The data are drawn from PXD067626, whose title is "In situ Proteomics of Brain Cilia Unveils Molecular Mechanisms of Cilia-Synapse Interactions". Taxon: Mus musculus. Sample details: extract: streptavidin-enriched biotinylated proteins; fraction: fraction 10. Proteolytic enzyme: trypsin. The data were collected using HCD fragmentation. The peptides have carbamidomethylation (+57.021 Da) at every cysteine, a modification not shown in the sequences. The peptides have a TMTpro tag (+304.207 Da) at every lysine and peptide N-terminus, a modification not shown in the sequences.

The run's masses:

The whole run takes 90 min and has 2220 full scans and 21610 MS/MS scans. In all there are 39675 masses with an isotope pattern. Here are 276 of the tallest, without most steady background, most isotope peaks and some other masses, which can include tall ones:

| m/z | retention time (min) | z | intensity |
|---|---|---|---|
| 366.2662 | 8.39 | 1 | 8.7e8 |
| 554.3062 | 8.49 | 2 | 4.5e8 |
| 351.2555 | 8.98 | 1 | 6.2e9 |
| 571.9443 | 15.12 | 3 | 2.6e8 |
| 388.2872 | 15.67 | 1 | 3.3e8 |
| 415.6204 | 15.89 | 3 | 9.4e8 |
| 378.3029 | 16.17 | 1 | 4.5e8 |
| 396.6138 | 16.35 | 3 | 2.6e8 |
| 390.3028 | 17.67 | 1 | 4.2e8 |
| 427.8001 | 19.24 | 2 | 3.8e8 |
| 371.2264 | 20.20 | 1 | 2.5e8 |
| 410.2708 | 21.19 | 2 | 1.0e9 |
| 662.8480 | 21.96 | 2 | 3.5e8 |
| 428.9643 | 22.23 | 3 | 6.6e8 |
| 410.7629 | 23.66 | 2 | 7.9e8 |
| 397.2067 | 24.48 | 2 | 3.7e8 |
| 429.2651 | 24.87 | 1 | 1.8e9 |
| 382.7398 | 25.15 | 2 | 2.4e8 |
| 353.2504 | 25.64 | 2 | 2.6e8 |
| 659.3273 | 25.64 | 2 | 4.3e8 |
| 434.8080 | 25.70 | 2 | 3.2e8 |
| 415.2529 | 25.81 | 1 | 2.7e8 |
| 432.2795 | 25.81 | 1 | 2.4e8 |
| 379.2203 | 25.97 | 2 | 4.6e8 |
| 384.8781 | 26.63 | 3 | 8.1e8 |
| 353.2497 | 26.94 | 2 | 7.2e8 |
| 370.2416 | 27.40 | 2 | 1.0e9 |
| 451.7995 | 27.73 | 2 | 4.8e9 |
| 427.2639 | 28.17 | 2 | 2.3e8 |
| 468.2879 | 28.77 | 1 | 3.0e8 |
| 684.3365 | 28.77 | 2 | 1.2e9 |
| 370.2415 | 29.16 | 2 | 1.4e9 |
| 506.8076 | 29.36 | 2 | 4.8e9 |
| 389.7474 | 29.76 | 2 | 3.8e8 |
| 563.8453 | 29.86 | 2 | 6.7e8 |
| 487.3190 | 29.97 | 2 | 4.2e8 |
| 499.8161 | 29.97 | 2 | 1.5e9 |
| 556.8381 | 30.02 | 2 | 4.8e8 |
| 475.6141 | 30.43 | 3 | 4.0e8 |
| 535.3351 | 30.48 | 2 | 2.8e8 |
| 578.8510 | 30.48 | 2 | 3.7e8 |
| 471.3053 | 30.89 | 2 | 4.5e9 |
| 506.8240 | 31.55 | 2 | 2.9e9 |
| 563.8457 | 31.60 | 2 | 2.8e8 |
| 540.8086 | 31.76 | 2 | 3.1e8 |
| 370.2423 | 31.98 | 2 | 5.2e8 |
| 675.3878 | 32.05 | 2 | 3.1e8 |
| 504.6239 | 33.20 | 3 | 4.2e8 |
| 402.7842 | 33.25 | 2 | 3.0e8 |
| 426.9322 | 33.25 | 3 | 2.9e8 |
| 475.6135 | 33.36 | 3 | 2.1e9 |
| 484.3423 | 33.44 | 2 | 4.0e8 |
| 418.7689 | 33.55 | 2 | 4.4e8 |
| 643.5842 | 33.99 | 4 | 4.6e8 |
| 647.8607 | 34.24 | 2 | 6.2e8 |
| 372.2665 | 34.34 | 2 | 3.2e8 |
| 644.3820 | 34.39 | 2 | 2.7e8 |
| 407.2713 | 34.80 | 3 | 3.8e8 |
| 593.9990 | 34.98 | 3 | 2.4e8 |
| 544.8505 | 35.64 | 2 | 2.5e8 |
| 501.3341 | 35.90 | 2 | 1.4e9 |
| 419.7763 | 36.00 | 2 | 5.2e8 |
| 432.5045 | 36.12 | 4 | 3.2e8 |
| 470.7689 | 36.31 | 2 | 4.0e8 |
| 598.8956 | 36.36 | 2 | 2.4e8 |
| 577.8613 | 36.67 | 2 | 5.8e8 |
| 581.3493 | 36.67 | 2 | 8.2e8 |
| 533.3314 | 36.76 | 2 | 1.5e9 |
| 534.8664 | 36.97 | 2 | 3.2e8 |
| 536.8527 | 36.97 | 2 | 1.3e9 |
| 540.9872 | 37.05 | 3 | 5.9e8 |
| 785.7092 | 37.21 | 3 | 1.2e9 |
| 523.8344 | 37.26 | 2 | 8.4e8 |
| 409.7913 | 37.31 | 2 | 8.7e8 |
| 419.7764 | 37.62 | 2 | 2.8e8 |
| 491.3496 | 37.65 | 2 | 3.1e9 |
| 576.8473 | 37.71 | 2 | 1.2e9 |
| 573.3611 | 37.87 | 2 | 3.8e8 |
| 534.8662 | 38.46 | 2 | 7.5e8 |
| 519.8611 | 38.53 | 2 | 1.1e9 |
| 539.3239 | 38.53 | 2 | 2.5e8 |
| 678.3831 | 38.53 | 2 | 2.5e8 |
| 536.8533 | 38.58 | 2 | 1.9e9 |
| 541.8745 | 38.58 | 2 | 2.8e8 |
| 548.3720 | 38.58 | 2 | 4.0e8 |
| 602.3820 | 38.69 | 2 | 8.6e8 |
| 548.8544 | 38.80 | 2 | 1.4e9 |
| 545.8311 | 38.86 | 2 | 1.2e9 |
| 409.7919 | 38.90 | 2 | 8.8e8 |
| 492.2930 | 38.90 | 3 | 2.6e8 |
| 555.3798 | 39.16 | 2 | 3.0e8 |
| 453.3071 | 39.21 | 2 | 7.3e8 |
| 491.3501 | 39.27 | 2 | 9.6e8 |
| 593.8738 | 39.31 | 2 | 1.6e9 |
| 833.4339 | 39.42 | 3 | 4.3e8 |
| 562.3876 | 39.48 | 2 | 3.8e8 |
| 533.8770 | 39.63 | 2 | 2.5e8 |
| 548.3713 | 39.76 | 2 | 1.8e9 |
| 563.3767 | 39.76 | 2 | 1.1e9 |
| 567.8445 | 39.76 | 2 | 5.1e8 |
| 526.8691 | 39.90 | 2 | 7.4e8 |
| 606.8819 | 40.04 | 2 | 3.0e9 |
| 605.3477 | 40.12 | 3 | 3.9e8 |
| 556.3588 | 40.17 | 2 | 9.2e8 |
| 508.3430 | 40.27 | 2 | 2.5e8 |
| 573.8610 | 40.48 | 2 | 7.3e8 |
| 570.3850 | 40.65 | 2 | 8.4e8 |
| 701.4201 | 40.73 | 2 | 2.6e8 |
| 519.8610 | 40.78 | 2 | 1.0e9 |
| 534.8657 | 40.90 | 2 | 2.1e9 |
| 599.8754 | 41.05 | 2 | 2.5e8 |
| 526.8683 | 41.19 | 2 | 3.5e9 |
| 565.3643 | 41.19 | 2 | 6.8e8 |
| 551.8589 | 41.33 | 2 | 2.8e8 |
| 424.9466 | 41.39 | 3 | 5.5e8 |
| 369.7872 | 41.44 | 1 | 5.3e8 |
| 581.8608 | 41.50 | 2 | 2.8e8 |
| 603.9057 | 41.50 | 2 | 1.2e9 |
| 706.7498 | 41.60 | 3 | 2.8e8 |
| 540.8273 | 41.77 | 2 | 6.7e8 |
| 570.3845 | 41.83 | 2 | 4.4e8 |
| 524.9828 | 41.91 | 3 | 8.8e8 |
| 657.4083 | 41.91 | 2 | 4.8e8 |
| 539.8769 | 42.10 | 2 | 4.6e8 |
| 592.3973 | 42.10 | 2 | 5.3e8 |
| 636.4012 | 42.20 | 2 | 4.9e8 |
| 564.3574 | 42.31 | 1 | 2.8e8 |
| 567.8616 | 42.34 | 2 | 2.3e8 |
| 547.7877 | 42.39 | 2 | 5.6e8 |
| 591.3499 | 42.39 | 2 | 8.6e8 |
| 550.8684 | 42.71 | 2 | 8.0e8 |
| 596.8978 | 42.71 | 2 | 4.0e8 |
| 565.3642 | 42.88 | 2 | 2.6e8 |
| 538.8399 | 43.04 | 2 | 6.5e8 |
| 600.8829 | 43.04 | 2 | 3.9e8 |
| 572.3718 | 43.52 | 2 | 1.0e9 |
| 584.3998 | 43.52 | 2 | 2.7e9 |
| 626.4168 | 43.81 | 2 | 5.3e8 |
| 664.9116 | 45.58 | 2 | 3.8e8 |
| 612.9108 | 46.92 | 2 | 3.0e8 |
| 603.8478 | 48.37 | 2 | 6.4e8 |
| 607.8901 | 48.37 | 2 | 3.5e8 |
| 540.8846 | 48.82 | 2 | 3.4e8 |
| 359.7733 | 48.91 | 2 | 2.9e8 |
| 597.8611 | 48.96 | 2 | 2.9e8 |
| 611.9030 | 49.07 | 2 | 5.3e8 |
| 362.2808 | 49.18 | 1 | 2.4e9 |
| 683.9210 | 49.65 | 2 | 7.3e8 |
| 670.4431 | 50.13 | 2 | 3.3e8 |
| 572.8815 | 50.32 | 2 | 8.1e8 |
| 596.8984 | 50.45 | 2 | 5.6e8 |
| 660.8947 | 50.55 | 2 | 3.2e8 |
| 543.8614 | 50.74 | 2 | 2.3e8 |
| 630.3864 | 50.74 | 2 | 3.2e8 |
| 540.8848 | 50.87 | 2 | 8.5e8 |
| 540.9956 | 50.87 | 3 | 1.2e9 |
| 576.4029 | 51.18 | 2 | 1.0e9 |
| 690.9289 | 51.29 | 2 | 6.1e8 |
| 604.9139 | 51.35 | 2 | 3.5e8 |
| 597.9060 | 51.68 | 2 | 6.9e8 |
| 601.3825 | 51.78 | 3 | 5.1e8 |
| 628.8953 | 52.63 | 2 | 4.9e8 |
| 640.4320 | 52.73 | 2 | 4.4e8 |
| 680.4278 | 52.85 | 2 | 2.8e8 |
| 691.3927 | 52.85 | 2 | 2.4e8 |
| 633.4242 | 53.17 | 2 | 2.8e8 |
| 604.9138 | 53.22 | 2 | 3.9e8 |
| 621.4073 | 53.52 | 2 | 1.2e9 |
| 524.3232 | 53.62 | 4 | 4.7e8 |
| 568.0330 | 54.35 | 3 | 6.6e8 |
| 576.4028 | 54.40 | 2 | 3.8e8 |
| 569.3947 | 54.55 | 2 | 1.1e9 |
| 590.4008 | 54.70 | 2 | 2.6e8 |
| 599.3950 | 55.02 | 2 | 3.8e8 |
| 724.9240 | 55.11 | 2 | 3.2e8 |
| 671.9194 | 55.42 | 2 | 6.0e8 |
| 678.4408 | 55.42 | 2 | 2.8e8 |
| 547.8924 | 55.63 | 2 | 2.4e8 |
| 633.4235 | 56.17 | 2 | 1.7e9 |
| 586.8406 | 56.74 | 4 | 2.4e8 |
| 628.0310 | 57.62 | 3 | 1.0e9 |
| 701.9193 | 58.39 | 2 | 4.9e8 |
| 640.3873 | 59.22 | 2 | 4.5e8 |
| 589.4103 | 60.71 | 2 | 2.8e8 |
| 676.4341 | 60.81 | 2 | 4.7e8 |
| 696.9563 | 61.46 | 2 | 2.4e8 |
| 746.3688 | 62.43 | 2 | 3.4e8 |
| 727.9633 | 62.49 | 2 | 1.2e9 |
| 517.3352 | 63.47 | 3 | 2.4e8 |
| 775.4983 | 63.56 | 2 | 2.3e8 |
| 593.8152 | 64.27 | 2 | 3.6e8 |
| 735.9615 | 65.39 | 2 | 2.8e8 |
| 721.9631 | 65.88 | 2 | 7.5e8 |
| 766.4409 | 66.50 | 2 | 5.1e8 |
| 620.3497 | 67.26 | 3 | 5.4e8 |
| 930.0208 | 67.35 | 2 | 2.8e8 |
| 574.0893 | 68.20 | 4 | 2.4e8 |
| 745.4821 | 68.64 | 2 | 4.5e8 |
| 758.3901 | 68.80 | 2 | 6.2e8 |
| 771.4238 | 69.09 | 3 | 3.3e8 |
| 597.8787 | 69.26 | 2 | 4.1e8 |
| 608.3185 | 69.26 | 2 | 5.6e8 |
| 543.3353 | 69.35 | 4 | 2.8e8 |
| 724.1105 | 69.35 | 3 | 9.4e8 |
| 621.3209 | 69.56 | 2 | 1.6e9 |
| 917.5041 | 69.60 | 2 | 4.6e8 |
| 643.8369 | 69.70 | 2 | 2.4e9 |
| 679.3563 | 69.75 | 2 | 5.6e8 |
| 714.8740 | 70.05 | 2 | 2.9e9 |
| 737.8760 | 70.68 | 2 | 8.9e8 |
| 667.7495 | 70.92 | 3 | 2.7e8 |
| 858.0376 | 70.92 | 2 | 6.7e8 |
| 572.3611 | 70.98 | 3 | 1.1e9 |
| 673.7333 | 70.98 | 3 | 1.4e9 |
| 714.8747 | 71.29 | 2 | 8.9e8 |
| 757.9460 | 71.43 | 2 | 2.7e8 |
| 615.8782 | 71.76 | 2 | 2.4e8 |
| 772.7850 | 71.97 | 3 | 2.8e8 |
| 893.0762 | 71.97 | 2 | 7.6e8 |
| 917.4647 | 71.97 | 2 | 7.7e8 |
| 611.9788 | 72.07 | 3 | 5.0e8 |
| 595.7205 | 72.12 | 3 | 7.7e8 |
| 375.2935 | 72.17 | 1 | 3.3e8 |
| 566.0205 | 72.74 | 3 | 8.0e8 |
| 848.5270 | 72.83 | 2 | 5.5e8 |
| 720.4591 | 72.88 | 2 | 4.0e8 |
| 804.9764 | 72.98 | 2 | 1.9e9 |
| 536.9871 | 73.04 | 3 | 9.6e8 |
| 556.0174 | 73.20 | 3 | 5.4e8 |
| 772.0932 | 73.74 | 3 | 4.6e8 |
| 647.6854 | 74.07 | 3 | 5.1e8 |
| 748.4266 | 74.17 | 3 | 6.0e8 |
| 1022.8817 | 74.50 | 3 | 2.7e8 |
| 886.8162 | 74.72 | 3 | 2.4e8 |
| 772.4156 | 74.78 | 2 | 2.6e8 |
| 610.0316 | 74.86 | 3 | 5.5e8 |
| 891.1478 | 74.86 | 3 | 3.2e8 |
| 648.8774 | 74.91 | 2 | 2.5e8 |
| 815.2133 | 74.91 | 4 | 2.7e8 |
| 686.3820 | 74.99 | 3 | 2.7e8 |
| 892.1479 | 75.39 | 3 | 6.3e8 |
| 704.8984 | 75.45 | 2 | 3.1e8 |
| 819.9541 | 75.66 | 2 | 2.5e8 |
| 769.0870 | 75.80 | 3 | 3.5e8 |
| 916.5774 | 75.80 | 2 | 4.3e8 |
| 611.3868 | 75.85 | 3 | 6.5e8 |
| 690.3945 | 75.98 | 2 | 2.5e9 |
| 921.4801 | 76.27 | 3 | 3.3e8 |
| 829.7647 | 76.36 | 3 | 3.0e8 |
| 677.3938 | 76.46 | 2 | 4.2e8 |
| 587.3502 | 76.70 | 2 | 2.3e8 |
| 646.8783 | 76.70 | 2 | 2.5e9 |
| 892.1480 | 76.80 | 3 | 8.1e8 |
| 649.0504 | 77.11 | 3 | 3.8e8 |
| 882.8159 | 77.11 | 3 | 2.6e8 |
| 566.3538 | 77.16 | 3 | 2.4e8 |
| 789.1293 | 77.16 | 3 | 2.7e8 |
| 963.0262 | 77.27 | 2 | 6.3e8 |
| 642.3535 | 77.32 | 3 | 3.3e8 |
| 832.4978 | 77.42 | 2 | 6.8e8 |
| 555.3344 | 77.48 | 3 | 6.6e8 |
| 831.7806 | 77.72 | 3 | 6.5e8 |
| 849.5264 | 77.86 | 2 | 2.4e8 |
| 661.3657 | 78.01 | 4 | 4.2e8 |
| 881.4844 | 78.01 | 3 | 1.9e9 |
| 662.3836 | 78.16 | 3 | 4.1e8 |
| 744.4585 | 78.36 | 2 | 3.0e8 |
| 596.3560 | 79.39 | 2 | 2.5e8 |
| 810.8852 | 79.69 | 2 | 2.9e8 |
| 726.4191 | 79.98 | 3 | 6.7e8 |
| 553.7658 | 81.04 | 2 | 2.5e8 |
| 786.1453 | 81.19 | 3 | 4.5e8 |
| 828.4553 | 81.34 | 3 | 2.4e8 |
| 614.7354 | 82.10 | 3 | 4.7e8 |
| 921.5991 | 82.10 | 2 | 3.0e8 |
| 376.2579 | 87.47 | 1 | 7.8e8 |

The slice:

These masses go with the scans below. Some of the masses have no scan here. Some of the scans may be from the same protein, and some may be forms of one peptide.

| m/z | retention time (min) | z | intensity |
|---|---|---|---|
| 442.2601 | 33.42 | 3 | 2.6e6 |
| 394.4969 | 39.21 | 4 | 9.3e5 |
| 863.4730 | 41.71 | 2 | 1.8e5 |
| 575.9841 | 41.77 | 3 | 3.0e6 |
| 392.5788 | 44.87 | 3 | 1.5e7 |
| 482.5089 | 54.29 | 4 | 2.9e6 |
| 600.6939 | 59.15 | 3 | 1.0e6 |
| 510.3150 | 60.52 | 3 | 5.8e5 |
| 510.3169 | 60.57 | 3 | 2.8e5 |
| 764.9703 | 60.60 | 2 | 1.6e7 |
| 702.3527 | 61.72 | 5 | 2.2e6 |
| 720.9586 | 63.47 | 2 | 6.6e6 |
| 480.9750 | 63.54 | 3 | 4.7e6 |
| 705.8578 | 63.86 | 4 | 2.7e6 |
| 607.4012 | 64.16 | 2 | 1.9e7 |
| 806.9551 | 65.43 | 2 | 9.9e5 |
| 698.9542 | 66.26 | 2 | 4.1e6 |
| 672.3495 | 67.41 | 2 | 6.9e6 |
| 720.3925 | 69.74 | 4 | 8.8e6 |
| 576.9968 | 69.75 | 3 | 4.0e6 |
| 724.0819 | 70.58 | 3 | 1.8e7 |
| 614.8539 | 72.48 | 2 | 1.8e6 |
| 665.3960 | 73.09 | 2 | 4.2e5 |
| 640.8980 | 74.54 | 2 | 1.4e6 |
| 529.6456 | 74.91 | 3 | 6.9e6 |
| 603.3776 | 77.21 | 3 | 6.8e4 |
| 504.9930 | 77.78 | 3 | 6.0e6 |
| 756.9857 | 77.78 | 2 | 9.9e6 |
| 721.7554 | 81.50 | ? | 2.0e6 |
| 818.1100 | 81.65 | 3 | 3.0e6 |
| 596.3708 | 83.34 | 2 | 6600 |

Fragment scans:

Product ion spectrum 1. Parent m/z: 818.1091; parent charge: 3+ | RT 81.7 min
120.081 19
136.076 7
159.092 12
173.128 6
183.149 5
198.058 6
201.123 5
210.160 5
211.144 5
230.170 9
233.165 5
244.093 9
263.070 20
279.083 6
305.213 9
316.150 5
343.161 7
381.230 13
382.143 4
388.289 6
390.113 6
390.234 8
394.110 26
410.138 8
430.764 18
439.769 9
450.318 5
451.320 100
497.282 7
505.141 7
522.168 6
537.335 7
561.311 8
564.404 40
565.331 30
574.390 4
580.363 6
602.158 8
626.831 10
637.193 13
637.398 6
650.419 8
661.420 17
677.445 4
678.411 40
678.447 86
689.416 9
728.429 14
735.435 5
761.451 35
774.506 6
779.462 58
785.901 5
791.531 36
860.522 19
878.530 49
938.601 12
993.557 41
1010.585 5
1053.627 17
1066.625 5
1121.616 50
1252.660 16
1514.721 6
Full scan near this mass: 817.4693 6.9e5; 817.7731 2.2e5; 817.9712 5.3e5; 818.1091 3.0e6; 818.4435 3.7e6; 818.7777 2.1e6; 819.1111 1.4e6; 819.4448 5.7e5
Proposed peptide: PYLTVDQMM(ox)DFINLK (prob. 99%)
From: 1-phosphatidylinositol 4,5-bisphosphate phosphodiesterase beta-1 (Plcb1, Q9Z1B3)
Fragment annotation:
  451.320 y1
  564.404 y2
  678.447 y3
  791.531 y4
  938.601 y5
  1053.627 y6
  565.331 b2
  678.411 b3
  779.462 b4
  878.530 b5
  993.557 b6
  1121.616 b7
  1252.660 b8
  1514.721 b10
  661.420 y3-NH3
  774.506 y4-NH3
  761.451 b4-H2O
  860.522 b5-H2O
  537.335 a2
  650.419 a3
  173.128 internal-TV-CO
  201.123 internal-TV
  244.093 internal-DQ
  263.070 internal-M(ox)D
  279.083 internal-MM(ox)
  316.150 internal-TVD
  343.161 internal-VDQ
  394.110 internal-MM(ox)D
  410.138 internal-M(ox)DF
  522.168 internal-DQMM(ox)
  120.081 imm(F)
  136.076 imm(Y)
  305.213 intact tag

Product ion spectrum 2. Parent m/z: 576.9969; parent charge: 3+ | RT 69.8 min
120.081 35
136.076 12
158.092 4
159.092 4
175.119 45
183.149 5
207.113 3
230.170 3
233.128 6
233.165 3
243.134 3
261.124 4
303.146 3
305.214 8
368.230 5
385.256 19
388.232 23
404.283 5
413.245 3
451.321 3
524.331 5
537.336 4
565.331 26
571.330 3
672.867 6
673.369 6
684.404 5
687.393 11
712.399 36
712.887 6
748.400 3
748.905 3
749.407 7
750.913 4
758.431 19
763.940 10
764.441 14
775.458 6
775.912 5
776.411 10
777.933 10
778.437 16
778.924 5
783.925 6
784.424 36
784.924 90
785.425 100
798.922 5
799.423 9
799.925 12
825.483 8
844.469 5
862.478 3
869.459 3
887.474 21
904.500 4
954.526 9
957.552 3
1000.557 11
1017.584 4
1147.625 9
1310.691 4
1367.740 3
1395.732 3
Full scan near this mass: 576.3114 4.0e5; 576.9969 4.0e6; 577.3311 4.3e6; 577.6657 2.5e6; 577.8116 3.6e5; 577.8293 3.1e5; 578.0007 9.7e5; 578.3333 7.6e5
Proposed peptide: PYFLEAYRPIR (prob. 99%)
From: Transitional endoplasmic reticulum ATPase (Vcp, Q01853)
Fragment annotation:
  175.119 y1
  385.256 y3
  775.458 y6
  388.232 y6++
  904.500 y7
  1017.584 y8
  565.331 b2
  712.399 b3
  825.483 b4
  954.526 b5
  672.867 b8++
  777.933 b10++
  158.092 y1-NH3
  368.230 y3-NH3
  524.331 y4-NH3
  687.393 y5-NH3
  758.431 y6-NH3
  887.474 y7-NH3
  1000.557 y8-NH3
  1147.625 y9-NH3
  1310.691 y10-NH3
  712.887 b9-NH3++
  537.336 a2
  684.404 a3
  243.134 internal-LE
  120.081 imm(F)
  136.076 imm(Y)
  305.214 intact tag
  673.369 b8++ 13C
  778.437 b10++ 13C

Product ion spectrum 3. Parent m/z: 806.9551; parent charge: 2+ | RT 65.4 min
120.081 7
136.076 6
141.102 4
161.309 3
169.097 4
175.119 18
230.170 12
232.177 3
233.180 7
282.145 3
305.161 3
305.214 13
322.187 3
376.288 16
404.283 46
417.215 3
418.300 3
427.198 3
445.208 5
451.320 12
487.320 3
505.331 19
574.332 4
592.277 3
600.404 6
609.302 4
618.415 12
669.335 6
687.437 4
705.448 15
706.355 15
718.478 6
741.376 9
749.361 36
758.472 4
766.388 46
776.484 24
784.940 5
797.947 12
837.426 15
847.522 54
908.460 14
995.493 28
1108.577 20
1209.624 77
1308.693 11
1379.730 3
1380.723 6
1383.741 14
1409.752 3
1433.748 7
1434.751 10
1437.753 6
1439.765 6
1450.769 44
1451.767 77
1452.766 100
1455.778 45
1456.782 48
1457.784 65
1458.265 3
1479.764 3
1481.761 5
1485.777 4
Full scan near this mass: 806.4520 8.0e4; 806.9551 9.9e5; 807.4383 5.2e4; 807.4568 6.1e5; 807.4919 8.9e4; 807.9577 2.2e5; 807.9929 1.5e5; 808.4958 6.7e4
Proposed peptide: VTLSAAPPSYFR (prob. 99%)
From: Spondin-1 (Spon1, Q8VCC9)
Fragment annotation:
  175.119 y1
  322.187 y2
  669.335 y5
  766.388 y6
  837.426 y7
  908.460 y8
  995.493 y9
  1108.577 y10
  1209.624 y11
  404.283 b1
  505.331 b2
  618.415 b3
  705.448 b4
  776.484 b5
  847.522 b6
  305.161 y2-NH3
  749.361 y6-NH3
  487.320 b2-H2O
  600.404 b3-H2O
  687.437 b4-H2O
  758.472 b5-H2O
  376.288 a1
  797.947 p-H2O++
  141.102 internal-AP-CO
  169.097 internal-AP
  282.145 internal-PPS
  445.208 internal-PPSY
  592.277 internal-PPSYF
  120.081 imm(F)
  136.076 imm(Y)
  305.214 intact tag

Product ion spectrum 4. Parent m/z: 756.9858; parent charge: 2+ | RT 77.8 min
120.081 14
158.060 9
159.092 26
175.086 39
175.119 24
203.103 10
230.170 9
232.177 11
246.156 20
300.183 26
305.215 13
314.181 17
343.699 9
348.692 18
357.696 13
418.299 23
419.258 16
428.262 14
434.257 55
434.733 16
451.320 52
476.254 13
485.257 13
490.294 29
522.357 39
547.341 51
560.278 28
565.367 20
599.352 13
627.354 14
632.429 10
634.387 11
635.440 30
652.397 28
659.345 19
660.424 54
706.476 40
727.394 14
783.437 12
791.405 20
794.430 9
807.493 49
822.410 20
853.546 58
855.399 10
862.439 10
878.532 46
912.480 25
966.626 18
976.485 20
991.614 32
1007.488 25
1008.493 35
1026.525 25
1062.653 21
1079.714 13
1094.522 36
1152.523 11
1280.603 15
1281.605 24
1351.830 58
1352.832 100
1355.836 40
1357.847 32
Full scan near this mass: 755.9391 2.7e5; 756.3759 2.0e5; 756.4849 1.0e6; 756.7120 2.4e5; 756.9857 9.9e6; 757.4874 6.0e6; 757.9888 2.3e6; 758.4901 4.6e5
Proposed peptide: ELIFALAK (prob. 99%)
From: Clathrin heavy chain 1 (Cltc, Q68FD5)
Fragment annotation:
  451.320 y1
  522.357 y2
  635.440 y3
  706.476 y4
  853.546 y5
  966.626 y6
  1079.714 y7
  434.257 b1
  547.341 b2
  660.424 b3
  807.493 b4
  878.532 b5
  991.614 b6
  1062.653 b7
  632.429 a3
  120.081 imm(F)
  305.215 intact tag

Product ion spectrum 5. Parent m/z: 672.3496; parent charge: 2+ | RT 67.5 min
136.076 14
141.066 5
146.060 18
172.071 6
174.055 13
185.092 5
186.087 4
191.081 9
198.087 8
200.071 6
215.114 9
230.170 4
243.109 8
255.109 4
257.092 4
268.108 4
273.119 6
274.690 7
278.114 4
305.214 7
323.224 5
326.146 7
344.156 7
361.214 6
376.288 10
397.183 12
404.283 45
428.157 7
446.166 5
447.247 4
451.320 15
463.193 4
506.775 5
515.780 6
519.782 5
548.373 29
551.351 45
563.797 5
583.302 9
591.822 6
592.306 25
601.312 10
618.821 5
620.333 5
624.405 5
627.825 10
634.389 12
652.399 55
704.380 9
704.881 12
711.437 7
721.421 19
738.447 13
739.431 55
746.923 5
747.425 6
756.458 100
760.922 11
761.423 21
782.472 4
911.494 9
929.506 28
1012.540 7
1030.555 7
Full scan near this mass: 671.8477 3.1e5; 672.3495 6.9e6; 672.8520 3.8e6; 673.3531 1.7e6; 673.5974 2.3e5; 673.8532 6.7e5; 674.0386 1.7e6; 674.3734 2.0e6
Proposed peptide: no reliable match

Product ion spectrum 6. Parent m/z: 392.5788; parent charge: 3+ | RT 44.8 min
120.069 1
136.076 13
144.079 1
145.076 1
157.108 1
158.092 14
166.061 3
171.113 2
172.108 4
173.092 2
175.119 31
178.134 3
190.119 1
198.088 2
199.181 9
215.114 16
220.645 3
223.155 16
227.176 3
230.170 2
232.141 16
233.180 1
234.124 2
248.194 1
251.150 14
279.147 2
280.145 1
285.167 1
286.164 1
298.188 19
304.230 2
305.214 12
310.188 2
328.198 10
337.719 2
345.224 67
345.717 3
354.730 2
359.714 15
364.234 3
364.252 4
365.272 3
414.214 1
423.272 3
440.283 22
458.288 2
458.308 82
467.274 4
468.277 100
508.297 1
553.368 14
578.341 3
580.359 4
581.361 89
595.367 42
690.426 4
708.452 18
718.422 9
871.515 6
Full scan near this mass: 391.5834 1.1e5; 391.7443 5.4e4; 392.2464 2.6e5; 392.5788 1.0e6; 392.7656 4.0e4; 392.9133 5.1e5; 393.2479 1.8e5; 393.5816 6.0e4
Proposed peptide: YIHILGR (prob. 99%)
From: Protein-arginine deiminase type-2 (Padi2, Q08642)
Fragment annotation:
  175.119 y1
  232.141 y2
  345.224 y3
  458.308 y4
  595.367 y5
  298.188 y5++
  708.452 y6
  354.730 y6++
  468.277 b1
  581.361 b2
  718.422 b3
  359.714 b3++
  157.108 y1-H2O
  158.092 y1-NH3
  215.114 y2-NH3
  328.198 y3-NH3
  578.341 y5-NH3
  440.283 a1
  553.368 a2
  690.426 a3
  171.113 internal-LG
  199.181 internal-IL-CO
  223.155 internal-IH-CO
  227.176 internal-IL
  251.150 internal-IH
  364.234 internal-IHI
  136.076 imm(Y)
  305.214 intact tag

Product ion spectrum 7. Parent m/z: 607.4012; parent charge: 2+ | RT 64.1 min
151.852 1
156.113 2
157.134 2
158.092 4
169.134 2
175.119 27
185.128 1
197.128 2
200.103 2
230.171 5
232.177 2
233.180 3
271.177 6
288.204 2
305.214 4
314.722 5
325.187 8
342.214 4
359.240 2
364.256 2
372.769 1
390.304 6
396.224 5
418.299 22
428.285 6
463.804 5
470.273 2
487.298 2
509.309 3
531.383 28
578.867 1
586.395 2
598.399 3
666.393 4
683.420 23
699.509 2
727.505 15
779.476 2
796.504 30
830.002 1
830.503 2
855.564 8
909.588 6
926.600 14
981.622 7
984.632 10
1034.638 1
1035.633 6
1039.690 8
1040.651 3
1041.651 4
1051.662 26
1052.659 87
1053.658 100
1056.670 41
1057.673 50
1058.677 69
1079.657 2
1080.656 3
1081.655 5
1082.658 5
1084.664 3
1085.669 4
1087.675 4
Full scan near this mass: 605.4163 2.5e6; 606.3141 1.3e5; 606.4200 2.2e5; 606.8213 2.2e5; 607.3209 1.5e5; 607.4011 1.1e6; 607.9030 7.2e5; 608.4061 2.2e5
Proposed peptide: ILPVQAIR (prob. 99%)
From: 1-phosphatidylinositol 4,5-bisphosphate phosphodiesterase beta-1 (Plcb1, Q9Z1B3)
Fragment annotation:
  175.119 y1
  288.204 y2
  359.240 y3
  487.298 y4
  683.420 y6
  342.214 y6++
  796.504 y7
  418.299 b1
  531.383 b2
  727.505 b4
  855.564 b5
  926.600 b6
  1039.690 b7
  158.092 y1-NH3
  271.177 y2-NH3
  470.273 y4-NH3
  666.393 y6-NH3
  779.476 y7-NH3
  390.304 a1
  699.509 a4
  598.399 p-H2O++
  325.187 internal-PVQ
  396.224 internal-PVQA
  509.309 internal-PVQAI
  305.214 intact tag

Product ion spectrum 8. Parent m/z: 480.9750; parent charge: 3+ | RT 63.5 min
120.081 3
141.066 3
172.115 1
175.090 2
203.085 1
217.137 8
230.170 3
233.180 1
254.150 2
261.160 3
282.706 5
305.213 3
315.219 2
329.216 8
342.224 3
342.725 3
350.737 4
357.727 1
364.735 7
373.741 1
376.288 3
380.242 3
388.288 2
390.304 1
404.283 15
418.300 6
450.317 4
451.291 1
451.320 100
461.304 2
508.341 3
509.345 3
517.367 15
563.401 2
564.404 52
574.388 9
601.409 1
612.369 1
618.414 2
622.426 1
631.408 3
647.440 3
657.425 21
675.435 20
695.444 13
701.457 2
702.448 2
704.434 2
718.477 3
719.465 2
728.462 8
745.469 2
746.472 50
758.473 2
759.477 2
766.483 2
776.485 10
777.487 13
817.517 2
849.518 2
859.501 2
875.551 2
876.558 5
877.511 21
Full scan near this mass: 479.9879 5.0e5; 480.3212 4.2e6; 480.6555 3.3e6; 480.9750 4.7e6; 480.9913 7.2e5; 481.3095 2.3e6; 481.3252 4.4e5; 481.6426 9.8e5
Proposed peptide: VIGTAMIK (prob. 99%)
From: Small ribosomal subunit protein uS17m (Mrps17, Q9CQE3)
Fragment annotation:
  451.320 y1
  564.404 y2
  282.706 y2++
  695.444 y3
  766.483 y4
  404.283 b1
  517.367 b2
  574.388 b3
  675.435 b4
  746.472 b5
  877.511 b6
  849.518 y5-H2O
  657.425 b4-H2O
  728.462 b5-H2O
  859.501 b6-H2O
  376.288 a1
  647.440 a4
  718.477 a5
  175.090 internal-AM-CO
  203.085 internal-AM
  305.213 intact tag

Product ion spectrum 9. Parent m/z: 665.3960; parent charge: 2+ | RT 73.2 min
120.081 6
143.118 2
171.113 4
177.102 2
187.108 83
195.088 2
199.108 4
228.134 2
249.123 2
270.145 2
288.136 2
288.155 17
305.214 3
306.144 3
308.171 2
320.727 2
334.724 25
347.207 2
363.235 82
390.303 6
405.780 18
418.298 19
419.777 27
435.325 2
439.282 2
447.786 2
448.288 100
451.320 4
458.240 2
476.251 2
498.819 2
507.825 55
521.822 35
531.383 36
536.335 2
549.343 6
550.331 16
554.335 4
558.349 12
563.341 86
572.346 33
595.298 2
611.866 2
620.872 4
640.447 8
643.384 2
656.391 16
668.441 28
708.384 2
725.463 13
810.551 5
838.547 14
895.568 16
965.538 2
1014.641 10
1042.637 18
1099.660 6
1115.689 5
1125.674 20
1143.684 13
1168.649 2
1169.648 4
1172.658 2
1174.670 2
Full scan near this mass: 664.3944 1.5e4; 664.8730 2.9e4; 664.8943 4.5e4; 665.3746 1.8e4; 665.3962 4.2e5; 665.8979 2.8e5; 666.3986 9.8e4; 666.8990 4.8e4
Proposed peptide: ILHGLGFTPA (prob. 99%)
From: ATP-binding cassette sub-family F member 2 (Abcf2, Q99LE6)
Fragment annotation:
  187.108 y2
  288.155 y3
  418.298 b1
  531.383 b2
  668.441 b3
  725.463 b4
  838.547 b5
  419.777 b5++
  895.568 b6
  448.288 b6++
  1042.637 b7
  521.822 b7++
  1143.684 b8
  572.346 b8++
  620.872 b9++
  270.145 y3-H2O
  439.282 b6-H2O++
  1125.674 b8-H2O
  563.341 b8-H2O++
  611.866 b9-H2O++
  390.303 a1
  640.447 a3
  810.551 a5
  1014.641 a7
  1115.689 a8
  656.391 p-H2O++
  143.118 internal-GL-CO
  171.113 internal-GL
  195.088 internal-HG
  199.108 internal-TP
  228.134 internal-GLG
  249.123 internal-FT
  288.136 internal-GFT-H2O
  306.144 internal-GFT
  308.171 internal-LHG
  120.081 imm(F)
  305.214 intact tag

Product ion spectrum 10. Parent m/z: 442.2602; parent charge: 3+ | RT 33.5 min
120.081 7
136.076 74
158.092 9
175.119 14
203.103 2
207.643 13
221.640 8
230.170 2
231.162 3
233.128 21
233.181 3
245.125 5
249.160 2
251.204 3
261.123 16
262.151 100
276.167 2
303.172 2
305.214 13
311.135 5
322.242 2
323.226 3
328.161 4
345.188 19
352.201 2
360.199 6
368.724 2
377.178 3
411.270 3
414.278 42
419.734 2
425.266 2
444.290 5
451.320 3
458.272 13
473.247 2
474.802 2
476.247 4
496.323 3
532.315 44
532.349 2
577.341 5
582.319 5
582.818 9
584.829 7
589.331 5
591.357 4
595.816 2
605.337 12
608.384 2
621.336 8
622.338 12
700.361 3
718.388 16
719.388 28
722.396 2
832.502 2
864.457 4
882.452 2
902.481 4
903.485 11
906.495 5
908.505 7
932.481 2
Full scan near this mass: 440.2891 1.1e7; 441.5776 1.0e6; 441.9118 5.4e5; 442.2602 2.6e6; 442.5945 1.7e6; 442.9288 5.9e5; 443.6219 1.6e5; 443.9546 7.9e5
Proposed peptide: RFQLVDSR (prob. 99%)
From: Thiosulfate sulfurtransferase (Tst, P52196)
Fragment annotation:
  175.119 y1
  262.151 y2
  377.178 y3
  476.247 y4
  589.331 y5
  864.457 y7
  231.162 b1++
  608.384 b2
  368.724 b3++
  425.266 b4++
  474.802 b5++
  532.315 b6++
  158.092 y1-NH3
  245.125 y2-NH3
  700.361 y6-NH3
  591.357 b2-NH3
  832.502 b4-NH3
  120.081 imm(F)
  305.214 intact tag

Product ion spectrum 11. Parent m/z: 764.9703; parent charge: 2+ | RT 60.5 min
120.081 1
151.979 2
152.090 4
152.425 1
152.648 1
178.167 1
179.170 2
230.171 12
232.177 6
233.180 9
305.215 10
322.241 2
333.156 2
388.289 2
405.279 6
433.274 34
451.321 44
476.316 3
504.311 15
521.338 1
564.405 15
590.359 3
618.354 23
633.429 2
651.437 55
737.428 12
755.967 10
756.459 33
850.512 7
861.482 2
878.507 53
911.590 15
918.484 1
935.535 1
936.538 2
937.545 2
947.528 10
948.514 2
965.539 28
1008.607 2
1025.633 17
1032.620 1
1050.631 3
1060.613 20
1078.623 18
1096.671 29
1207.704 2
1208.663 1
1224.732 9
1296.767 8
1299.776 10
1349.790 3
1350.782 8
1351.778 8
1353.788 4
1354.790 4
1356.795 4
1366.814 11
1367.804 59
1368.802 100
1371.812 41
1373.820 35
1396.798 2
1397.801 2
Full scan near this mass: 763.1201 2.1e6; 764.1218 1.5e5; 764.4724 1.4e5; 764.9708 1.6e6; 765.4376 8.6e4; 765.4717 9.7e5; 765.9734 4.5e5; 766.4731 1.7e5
Proposed peptide: QANFISIK (prob. 99%)
From: Transitional endoplasmic reticulum ATPase (Vcp, Q01853)
Fragment annotation:
  451.321 y1
  564.405 y2
  651.437 y3
  911.590 y5
  1025.633 y6
  1096.671 y7
  433.274 b1
  504.311 b2
  618.354 b3
  878.507 b5
  965.539 b6
  1078.623 b7
  633.429 y3-H2O
  1008.607 y6-NH3
  861.482 b5-NH3
  947.528 b6-H2O
  948.514 b6-NH3
  1060.613 b7-H2O
  405.279 a1
  476.316 a2
  590.359 a3
  850.512 a5
  937.545 a6
  1050.631 a7
  755.967 p-H2O++
  756.459 p-NH3++
  333.156 internal-ANF
  120.081 imm(F)
  305.215 intact tag

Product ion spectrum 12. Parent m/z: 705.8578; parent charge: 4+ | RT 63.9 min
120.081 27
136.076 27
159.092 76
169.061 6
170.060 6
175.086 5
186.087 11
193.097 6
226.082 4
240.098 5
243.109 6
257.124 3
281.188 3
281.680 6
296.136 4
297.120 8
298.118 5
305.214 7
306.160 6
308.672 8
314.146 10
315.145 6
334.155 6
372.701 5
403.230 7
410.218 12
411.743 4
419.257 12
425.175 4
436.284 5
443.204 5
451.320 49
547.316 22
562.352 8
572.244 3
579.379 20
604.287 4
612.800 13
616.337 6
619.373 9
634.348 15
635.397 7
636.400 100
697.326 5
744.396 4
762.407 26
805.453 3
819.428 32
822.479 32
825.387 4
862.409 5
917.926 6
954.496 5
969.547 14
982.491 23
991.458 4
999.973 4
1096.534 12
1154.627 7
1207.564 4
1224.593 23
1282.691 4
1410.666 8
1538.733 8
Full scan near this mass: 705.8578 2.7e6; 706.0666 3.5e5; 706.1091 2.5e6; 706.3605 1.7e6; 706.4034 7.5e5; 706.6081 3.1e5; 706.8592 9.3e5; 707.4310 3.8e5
Proposed peptide: NQSQGYNQWQQGQFWGQK (prob. 99%)
From: Heterogeneous nuclear ribonucleoprotein U (Hnrnpu, Q8VEK3)
Fragment annotation:
  451.320 y1
  579.379 y2
  636.400 y3
  822.479 y4
  411.743 y4++
  969.547 y5
  1154.627 y7
  1282.691 y8
  419.257 b1
  547.316 b2
  634.348 b3
  762.407 b4
  819.428 b5
  982.491 b6
  1096.534 b7
  1224.593 b8
  1410.666 b9
  1538.733 b10
  562.352 y2-NH3
  281.680 y2-NH3++
  619.373 y3-NH3
  805.453 y4-NH3
  403.230 y4-NH3++
  616.337 b3-H2O
  744.396 b4-H2O
  1207.564 b8-NH3
  954.496 a6
  186.087 internal-QG
  243.109 internal-NQ
  257.124 internal-QQ
  306.160 internal-FW-CO
  314.146 internal-QQG
  315.145 internal-QW
  334.155 internal-FW
  443.204 internal-QWQ
  120.081 imm(F)
  136.076 imm(Y)
  159.092 imm(W)
  305.214 intact tag

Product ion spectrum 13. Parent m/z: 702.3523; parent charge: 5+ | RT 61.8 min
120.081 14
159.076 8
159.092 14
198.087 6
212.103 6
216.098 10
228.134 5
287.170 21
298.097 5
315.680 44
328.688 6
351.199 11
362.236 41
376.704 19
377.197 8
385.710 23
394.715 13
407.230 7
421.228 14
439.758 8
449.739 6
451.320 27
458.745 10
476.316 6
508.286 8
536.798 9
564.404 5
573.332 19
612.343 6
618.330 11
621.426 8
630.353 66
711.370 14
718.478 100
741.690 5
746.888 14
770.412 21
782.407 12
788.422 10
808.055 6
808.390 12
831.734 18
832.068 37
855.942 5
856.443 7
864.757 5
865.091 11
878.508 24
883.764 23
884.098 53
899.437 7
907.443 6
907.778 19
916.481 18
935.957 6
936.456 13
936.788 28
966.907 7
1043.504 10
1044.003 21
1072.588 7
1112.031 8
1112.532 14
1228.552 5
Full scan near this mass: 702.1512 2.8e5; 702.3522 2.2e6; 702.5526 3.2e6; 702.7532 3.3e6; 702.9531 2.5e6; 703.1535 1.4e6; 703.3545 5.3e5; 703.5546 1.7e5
Proposed peptide: GPNGASAGVAAQHSQCFAAWYGHCPGLK (prob. 99%)
From: Pyruvate dehydrogenase E1 component subunit beta, mitochondrial (Pdhb, Q9D051)
Fragment annotation:
  451.320 y1
  564.404 y2
  621.426 y3
  718.478 y4
  878.508 y5
  439.758 y5++
  508.286 y6++
  1072.588 y7
  536.798 y7++
  618.330 y8++
  711.370 y9++
  746.888 y10++
  782.407 y11++
  855.942 y12++
  935.957 y13++
  1043.504 y15++
  1112.031 y16++
  741.690 y16+++
  808.055 y18+++
  831.734 y19+++
  864.757 y20+++
  883.764 y21+++
  907.443 y22+++
  936.456 y23+++
  362.236 b1
  573.332 b3
  630.353 b4
  788.422 b6
  916.481 b8
  899.437 b16++
  1044.003 b19++
  612.343 b4-H2O
  770.412 b6-H2O
  159.076 internal-AS
  198.087 internal-SQ-H2O
  212.103 internal-PN
  216.098 internal-SQ
  228.134 internal-AGV
  298.097 internal-HC
  120.081 imm(F)
  159.092 imm(W)
  808.390 y18+++ 13C
  832.068 y19+++ 13C
  856.443 y12++ 13C
  865.091 y20+++ 13C
  884.098 y21+++ 13C
  936.788 y23+++ 13C
  1112.532 y16++ 13C

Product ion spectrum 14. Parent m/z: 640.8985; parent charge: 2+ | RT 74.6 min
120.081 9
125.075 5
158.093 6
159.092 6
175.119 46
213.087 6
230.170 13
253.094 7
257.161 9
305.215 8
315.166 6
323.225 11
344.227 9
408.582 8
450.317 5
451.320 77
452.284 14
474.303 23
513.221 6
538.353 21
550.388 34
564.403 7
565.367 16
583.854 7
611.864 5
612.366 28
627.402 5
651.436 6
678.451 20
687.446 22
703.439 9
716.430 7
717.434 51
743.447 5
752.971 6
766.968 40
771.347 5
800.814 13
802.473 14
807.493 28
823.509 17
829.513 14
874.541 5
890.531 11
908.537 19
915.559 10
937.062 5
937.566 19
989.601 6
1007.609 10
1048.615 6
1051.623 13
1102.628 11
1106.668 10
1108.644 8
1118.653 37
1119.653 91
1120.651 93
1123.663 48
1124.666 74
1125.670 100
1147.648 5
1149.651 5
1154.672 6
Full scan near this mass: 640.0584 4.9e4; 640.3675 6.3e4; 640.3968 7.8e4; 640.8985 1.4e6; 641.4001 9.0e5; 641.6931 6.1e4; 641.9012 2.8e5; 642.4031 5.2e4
Proposed peptide: FLLETVVR (prob. 99%)
From: Rab GTPase-activating protein 1-like (Rabgap1l, A6H6A9)
Fragment annotation:
  175.119 y1
  474.303 y4
  716.430 y6
  829.513 y7
  452.284 b1
  565.367 b2
  678.451 b3
  807.493 b4
  908.537 b5
  1007.609 b6
  1106.668 b7
  158.093 y1-NH3
  257.161 y2-NH3
  890.531 b5-H2O
  989.601 b6-H2O
  120.081 imm(F)
  305.215 intact tag

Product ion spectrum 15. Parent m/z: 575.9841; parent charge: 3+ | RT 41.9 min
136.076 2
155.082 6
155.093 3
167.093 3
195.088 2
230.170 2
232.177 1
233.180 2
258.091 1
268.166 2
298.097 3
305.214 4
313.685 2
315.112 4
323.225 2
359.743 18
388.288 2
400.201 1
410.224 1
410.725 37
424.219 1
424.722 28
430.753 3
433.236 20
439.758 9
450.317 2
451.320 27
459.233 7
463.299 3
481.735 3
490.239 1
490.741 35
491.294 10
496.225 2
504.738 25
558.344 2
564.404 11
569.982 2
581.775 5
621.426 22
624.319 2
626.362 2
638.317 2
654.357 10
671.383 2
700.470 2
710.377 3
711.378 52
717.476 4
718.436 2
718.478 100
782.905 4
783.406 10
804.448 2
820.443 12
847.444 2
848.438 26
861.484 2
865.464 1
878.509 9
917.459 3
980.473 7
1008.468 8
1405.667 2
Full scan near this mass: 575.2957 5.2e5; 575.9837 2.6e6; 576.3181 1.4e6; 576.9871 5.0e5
Compared with scan 13, the neutral mass is about 1781.79 Da lighter. Recurring here: scan 13's y1, y2, y3, y4, y5 and y5++.
Proposed peptide: WYGHCPGLK (prob. 99%)
From: Pyruvate dehydrogenase E1 component subunit beta, mitochondrial (Pdhb, Q9D051)
Fragment annotation:
  451.320 y1
  564.404 y2
  621.426 y3
  718.478 y4
  359.743 y4++
  878.509 y5
  439.758 y5++
  491.294 b1
  654.357 b2
  711.378 b3
  848.438 b4
  424.722 b4++
  1008.468 b5
  504.738 b5++
  581.775 b7++
  638.317 b8++
  700.470 y4-H2O
  861.484 y5-NH3
  463.299 a1
  626.362 a2
  820.443 a4
  980.473 a5
  569.982 p-H2O+++
  155.082 internal-PG
  167.093 internal-GH-CO
  195.088 internal-GH
  258.091 internal-CP
  268.166 internal-PGL
  298.097 internal-HC
  315.112 internal-CPG
  136.076 imm(Y)
  305.214 intact tag

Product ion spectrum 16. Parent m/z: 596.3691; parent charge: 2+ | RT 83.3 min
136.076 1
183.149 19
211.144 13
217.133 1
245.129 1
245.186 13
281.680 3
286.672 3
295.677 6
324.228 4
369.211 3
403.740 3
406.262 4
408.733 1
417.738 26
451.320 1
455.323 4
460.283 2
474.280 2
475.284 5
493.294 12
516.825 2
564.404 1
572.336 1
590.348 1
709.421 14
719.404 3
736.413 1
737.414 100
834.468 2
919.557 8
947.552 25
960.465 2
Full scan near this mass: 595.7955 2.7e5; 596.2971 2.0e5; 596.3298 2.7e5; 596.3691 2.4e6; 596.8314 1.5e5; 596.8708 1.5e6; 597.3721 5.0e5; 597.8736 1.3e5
Proposed peptide: TSPFPILL (prob. 99%)
From: 1-phosphatidylinositol 4,5-bisphosphate phosphodiesterase beta-1 (Plcb1, Q9Z1B3)
Fragment annotation:
  245.186 y2
  455.323 y4
  406.262 b1
  493.294 b2
  590.348 b3
  737.414 b4
  834.468 b5
  947.552 b6
  475.284 b2-H2O
  572.336 b3-H2O
  719.404 b4-H2O
  709.421 a4
  919.557 a6
  183.149 internal-PI-CO
  211.144 internal-PI
  217.133 internal-PF-CO
  245.129 internal-PF
  324.228 internal-PIL

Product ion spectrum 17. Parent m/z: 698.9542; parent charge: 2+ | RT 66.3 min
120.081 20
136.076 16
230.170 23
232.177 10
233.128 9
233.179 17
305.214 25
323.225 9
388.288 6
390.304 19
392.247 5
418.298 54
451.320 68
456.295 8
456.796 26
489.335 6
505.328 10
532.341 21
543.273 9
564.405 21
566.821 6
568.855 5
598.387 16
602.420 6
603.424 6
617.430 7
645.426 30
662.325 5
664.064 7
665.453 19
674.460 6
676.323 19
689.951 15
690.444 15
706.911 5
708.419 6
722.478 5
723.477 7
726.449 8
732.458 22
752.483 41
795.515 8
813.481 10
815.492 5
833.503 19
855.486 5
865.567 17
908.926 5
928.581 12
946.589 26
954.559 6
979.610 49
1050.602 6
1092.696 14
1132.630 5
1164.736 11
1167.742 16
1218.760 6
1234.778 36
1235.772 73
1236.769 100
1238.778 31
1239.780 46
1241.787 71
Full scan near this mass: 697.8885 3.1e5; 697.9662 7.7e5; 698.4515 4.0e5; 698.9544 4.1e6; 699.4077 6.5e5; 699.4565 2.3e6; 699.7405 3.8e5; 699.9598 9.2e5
Proposed peptide: INLSTLK (prob. 99%)
From: Bridge-like lipid transfer protein family member 3B (Bltp3b, A2RSJ4)
Fragment annotation:
  451.320 y1
  564.405 y2
  665.453 y3
  752.483 y4
  865.567 y5
  979.610 y6
  418.298 b1
  532.341 b2
  645.426 b3
  732.458 b4
  833.503 b5
  946.589 b6
  815.492 b5-H2O
  928.581 b6-H2O
  390.304 a1
  617.430 a3
  689.951 p-H2O++
  690.444 p-NH3++
  305.214 intact tag

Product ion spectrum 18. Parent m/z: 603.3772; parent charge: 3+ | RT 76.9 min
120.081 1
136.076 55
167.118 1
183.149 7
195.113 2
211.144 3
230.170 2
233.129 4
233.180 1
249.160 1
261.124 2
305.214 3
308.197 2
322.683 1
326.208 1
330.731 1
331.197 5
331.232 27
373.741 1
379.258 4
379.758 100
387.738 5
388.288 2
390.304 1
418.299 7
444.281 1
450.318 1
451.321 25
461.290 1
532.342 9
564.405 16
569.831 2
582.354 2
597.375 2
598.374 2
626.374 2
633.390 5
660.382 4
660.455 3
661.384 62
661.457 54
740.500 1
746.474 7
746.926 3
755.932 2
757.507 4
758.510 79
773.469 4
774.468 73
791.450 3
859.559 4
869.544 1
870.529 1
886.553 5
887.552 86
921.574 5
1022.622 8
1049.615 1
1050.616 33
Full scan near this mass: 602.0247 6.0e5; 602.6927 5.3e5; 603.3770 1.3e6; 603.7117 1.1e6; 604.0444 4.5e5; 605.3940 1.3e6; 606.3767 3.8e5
Proposed peptide: LNEILYPPLK (prob. 99%)
From: 1-phosphatidylinositol 4,5-bisphosphate phosphodiesterase beta-1 (Plcb1, Q9Z1B3)
Fragment annotation:
  451.321 y1
  564.405 y2
  661.457 y3
  331.232 y3++
  758.510 y4
  379.758 y4++
  921.574 y5
  461.290 y5++
  418.299 b1
  532.342 b2
  661.384 b3
  774.468 b4
  887.552 b5
  1050.616 b6
  740.500 y4-H2O
  869.544 b5-H2O
  870.529 b5-NH3
  390.304 a1
  633.390 a3
  746.474 a4
  859.559 a5
  1022.622 a6
  597.375 p-H2O+++
  167.118 internal-PP-CO
  183.149 internal-PL-CO
  195.113 internal-PP
  211.144 internal-PL
  233.129 internal-YP-CO
  261.124 internal-YP
  308.197 internal-PPL
  136.076 imm(Y)
  305.214 intact tag

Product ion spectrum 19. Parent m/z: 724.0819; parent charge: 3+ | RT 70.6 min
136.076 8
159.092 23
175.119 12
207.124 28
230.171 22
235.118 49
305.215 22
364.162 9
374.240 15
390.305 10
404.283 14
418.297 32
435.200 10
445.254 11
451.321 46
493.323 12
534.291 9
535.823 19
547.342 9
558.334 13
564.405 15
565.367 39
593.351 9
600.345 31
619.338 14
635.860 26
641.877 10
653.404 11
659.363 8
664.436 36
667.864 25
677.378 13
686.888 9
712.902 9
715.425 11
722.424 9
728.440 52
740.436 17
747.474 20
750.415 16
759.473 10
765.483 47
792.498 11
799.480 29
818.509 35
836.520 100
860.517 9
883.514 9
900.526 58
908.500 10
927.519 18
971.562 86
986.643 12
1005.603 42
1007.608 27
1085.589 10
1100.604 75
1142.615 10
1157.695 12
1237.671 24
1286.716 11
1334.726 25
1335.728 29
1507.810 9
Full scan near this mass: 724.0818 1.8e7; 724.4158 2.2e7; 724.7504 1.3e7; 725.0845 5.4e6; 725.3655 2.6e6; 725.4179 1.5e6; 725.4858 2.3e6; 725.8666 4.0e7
Proposed peptide: IFVTAPHEATAGIIGVNR (prob. 99%)
From: Clathrin heavy chain 1 (Cltc, Q68FD5)
Fragment annotation:
  175.119 y1
  445.254 y4
  558.334 y5
  728.440 y7
  799.480 y8
  900.526 y9
  971.562 y10
  1100.604 y11
  1237.671 y12
  619.338 y12++
  1334.726 y13
  667.864 y13++
  418.297 b1
  565.367 b2
  664.436 b3
  765.483 b4
  836.520 b5
  535.823 b7++
  600.345 b8++
  635.860 b9++
  750.415 b12++
  747.474 b4-H2O
  818.509 b5-H2O
  677.378 b10-H2O++
  712.902 b11-H2O++
  390.305 a1
  207.124 internal-PH-CO
  235.118 internal-PH
  364.162 internal-PHE
  435.200 internal-APHE
  305.215 intact tag
  1335.728 y13 13C

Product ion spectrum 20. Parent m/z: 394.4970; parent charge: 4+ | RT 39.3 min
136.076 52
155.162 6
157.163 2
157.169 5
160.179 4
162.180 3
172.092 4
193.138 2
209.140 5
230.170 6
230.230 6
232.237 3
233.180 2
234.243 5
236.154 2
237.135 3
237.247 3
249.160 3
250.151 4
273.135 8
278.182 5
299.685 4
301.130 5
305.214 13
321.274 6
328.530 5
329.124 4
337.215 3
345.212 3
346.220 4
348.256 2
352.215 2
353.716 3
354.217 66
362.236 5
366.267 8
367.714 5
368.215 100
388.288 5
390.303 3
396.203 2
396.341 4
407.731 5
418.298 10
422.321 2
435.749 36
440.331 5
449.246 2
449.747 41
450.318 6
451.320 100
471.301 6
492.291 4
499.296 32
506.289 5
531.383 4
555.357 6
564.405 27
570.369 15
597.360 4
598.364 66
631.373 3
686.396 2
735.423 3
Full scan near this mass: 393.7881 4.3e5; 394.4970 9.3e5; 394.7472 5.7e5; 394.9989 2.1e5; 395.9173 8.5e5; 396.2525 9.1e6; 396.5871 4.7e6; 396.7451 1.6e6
Proposed peptide: GHVHYLIK (prob. 99%)
From: Chromodomain-helicase-DNA-binding protein 4 (Chd4, Q6PDQ2)
Fragment annotation:
  451.320 y1
  564.405 y2
  362.236 b1
  499.296 b2
  250.151 b2++
  598.364 b3
  299.685 b3++
  735.423 b4
  368.215 b4++
  449.747 b5++
  506.289 b6++
  471.301 a2
  570.369 a3
  209.140 internal-HV-CO
  237.135 internal-HV
  273.135 internal-HY-CO
  301.130 internal-HY
  136.076 imm(Y)
  305.214 intact tag

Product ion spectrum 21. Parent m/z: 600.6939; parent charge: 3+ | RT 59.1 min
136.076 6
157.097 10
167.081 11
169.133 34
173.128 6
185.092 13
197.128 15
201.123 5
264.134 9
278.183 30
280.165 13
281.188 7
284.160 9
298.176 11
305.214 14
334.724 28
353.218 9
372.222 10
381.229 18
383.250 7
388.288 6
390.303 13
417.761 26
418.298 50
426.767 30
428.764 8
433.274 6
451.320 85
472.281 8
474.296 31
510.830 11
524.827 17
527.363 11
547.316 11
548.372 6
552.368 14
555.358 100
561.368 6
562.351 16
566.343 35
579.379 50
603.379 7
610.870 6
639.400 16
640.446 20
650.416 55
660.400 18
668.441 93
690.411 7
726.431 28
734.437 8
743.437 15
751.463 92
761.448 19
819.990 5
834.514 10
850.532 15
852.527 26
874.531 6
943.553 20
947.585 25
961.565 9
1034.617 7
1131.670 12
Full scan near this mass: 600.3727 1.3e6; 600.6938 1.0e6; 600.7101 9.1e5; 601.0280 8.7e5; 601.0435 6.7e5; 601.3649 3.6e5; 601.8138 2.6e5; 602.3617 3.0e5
Proposed peptide: QNLTLSLSSTK (prob. 99%)
From: Mitoguardin 1 (Miga1, Q4QQM5)
Fragment annotation:
  451.320 y1
  552.368 y2
  639.400 y3
  726.431 y4
  433.274 b1
  547.316 b2
  660.400 b3
  761.448 b4
  874.531 b5
  961.565 b6
  743.437 b4-H2O
  943.553 b6-H2O
  305.214 intact tag

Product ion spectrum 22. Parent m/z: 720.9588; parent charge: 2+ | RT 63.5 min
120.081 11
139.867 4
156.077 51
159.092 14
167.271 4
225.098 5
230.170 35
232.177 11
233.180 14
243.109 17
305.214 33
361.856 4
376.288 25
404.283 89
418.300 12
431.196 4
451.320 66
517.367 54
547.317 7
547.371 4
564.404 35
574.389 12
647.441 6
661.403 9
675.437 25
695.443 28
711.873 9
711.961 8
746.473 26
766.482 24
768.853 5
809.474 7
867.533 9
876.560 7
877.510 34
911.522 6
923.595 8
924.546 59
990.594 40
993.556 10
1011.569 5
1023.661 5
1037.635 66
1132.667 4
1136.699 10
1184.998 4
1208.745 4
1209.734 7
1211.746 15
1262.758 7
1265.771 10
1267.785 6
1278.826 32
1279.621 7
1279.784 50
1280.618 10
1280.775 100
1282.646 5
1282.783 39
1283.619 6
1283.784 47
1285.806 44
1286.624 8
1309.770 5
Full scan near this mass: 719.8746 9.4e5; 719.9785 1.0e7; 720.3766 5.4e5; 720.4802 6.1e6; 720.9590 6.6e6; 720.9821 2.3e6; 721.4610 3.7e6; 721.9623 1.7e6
Same neutral mass as scan 8, at another charge and at about the same time. The peaks in common include scan 8's b3, b4, b5, b6, y1, y2, y3 and y4.
Proposed peptide: VIGTAMIK (prob. 99%)
From: Small ribosomal subunit protein uS17m (Mrps17, Q9CQE3)
Fragment annotation:
  451.320 y1
  564.404 y2
  695.443 y3
  766.482 y4
  867.533 y5
  924.546 y6
  1037.635 y7
  404.283 b1
  517.367 b2
  574.389 b3
  675.437 b4
  746.473 b5
  877.510 b6
  990.594 b7
  376.288 a1
  647.441 a4
  305.214 intact tag

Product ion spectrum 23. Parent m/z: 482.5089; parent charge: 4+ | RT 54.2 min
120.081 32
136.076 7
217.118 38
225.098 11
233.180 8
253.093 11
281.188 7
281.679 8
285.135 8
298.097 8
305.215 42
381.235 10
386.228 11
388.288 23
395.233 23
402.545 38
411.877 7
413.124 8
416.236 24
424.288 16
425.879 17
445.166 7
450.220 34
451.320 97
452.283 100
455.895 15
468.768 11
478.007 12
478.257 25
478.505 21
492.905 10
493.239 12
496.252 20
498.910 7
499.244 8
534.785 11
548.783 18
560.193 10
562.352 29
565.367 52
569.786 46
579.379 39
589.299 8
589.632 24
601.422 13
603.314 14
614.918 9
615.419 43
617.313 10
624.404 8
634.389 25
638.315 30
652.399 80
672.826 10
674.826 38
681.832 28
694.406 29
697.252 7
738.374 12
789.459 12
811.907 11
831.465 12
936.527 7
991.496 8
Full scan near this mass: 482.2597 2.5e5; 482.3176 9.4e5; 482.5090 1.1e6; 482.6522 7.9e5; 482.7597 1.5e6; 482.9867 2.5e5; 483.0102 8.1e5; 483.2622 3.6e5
Proposed peptide: FLSHFCHDQK (prob. 99%)
From: Probable leucine--tRNA ligase, mitochondrial (Lars2, Q8VDC0)
Fragment annotation:
  451.320 y1
  579.379 y2
  694.406 y3
  831.465 y4
  416.236 y4++
  991.496 y5
  496.252 y5++
  569.786 y6++
  638.315 y7++
  425.879 y7+++
  681.832 y8++
  738.374 y9++
  452.283 b1
  565.367 b2
  652.399 b3
  789.459 b4
  395.233 b4++
  936.527 b5
  468.768 b5++
  548.783 b6++
  617.313 b7++
  411.877 b7+++
  674.826 b8++
  450.220 b8+++
  492.905 b9+++
  562.352 y2-NH3
  281.679 y2-NH3++
  672.826 y8-H2O++
  634.389 b3-H2O
  386.228 b4-H2O++
  424.288 a1
  624.404 a3
  478.007 p-H2O++++
  478.257 p-NH3++++
  225.098 internal-SH
  253.093 internal-HD
  285.135 internal-HF
  298.097 internal-CH
  413.124 internal-CHD
  445.166 internal-HFC
  560.193 internal-FCHD
  120.081 imm(F)
  305.215 intact tag
  478.505 p-NH3++++ 13C
  493.239 b9+++ 13C

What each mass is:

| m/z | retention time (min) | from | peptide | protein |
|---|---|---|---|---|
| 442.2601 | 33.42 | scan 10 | RFQLVDSR | Tst |
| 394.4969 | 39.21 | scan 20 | GHVHYLIK | Chd4 |
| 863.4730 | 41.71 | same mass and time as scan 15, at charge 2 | WYGHCPGLK | Pdhb |
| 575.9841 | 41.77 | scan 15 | WYGHCPGLK | Pdhb |
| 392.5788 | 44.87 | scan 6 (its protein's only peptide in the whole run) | YIHILGR | Padi2 (rests on one peptide) |
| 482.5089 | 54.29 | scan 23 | FLSHFCHDQK | Lars2 |
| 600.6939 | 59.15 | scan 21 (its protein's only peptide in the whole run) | QNLTLSLSSTK | Miga1 (rests on one peptide) |
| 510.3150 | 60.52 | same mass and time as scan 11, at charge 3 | QANFISIK | Vcp |
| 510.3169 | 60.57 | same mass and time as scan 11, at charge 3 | QANFISIK | Vcp |
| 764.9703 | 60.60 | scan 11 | QANFISIK | Vcp |
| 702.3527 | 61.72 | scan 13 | GPNGASAGVAAQHSQCFAAWYGHCPGLK | Pdhb |
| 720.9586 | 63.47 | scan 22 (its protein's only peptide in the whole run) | VIGTAMIK | Mrps17 (rests on one peptide) |
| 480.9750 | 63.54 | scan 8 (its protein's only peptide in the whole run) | VIGTAMIK | Mrps17 (rests on one peptide) |
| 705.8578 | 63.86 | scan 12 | NQSQGYNQWQQGQFWGQK | Hnrnpu |
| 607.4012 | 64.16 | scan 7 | ILPVQAIR | Plcb1 |
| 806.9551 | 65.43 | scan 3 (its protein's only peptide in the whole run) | VTLSAAPPSYFR | Spon1 (rests on one peptide) |
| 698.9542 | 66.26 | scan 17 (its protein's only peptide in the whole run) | INLSTLK | Bltp3b (rests on one peptide) |
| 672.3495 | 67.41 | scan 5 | unlabelled | - |
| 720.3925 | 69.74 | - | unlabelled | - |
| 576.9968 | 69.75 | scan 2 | PYFLEAYRPIR | Vcp |
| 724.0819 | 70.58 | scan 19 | IFVTAPHEATAGIIGVNR | Cltc |
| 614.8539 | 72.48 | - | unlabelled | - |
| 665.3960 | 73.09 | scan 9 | ILHGLGFTPA | Abcf2 |
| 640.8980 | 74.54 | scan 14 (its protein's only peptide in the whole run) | FLLETVVR | Rabgap1l (rests on one peptide) |
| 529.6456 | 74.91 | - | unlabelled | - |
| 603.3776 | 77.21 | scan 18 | LNEILYPPLK | Plcb1 |
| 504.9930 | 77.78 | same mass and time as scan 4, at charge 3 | ELIFALAK | Cltc |
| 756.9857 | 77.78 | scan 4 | ELIFALAK | Cltc |
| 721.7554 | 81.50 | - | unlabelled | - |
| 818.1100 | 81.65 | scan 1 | PYLTVDQMM(ox)DFINLK | Plcb1 |
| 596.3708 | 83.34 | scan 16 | TSPFPILL | Plcb1 |

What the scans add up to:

- Scans 1, 7, 16 and 18: 4 peptides of 1-phosphatidylinositol 4,5-bisphosphate phosphodiesterase beta-1 (Plcb1, Q9Z1B3). These scans cover residues 238-252, 258-267, 402-409 and 761-768 of its 1216 residues.
- Scans 2 and 11: 2 peptides of Transitional endoplasmic reticulum ATPase (Vcp, Q01853). These scans cover residues 137-147 and 536-543 of its 806 residues.
- Scans 4 and 19: 2 peptides of Clathrin heavy chain 1 (Cltc, Q68FD5). These scans cover residues 303-320 and 1172-1179 of its 1675 residues.
- Scans 13 and 15: 2 peptides of Pyruvate dehydrogenase E1 component subunit beta, mitochondrial (Pdhb, Q9D051). These scans cover residues 146-173 of its 359 residues.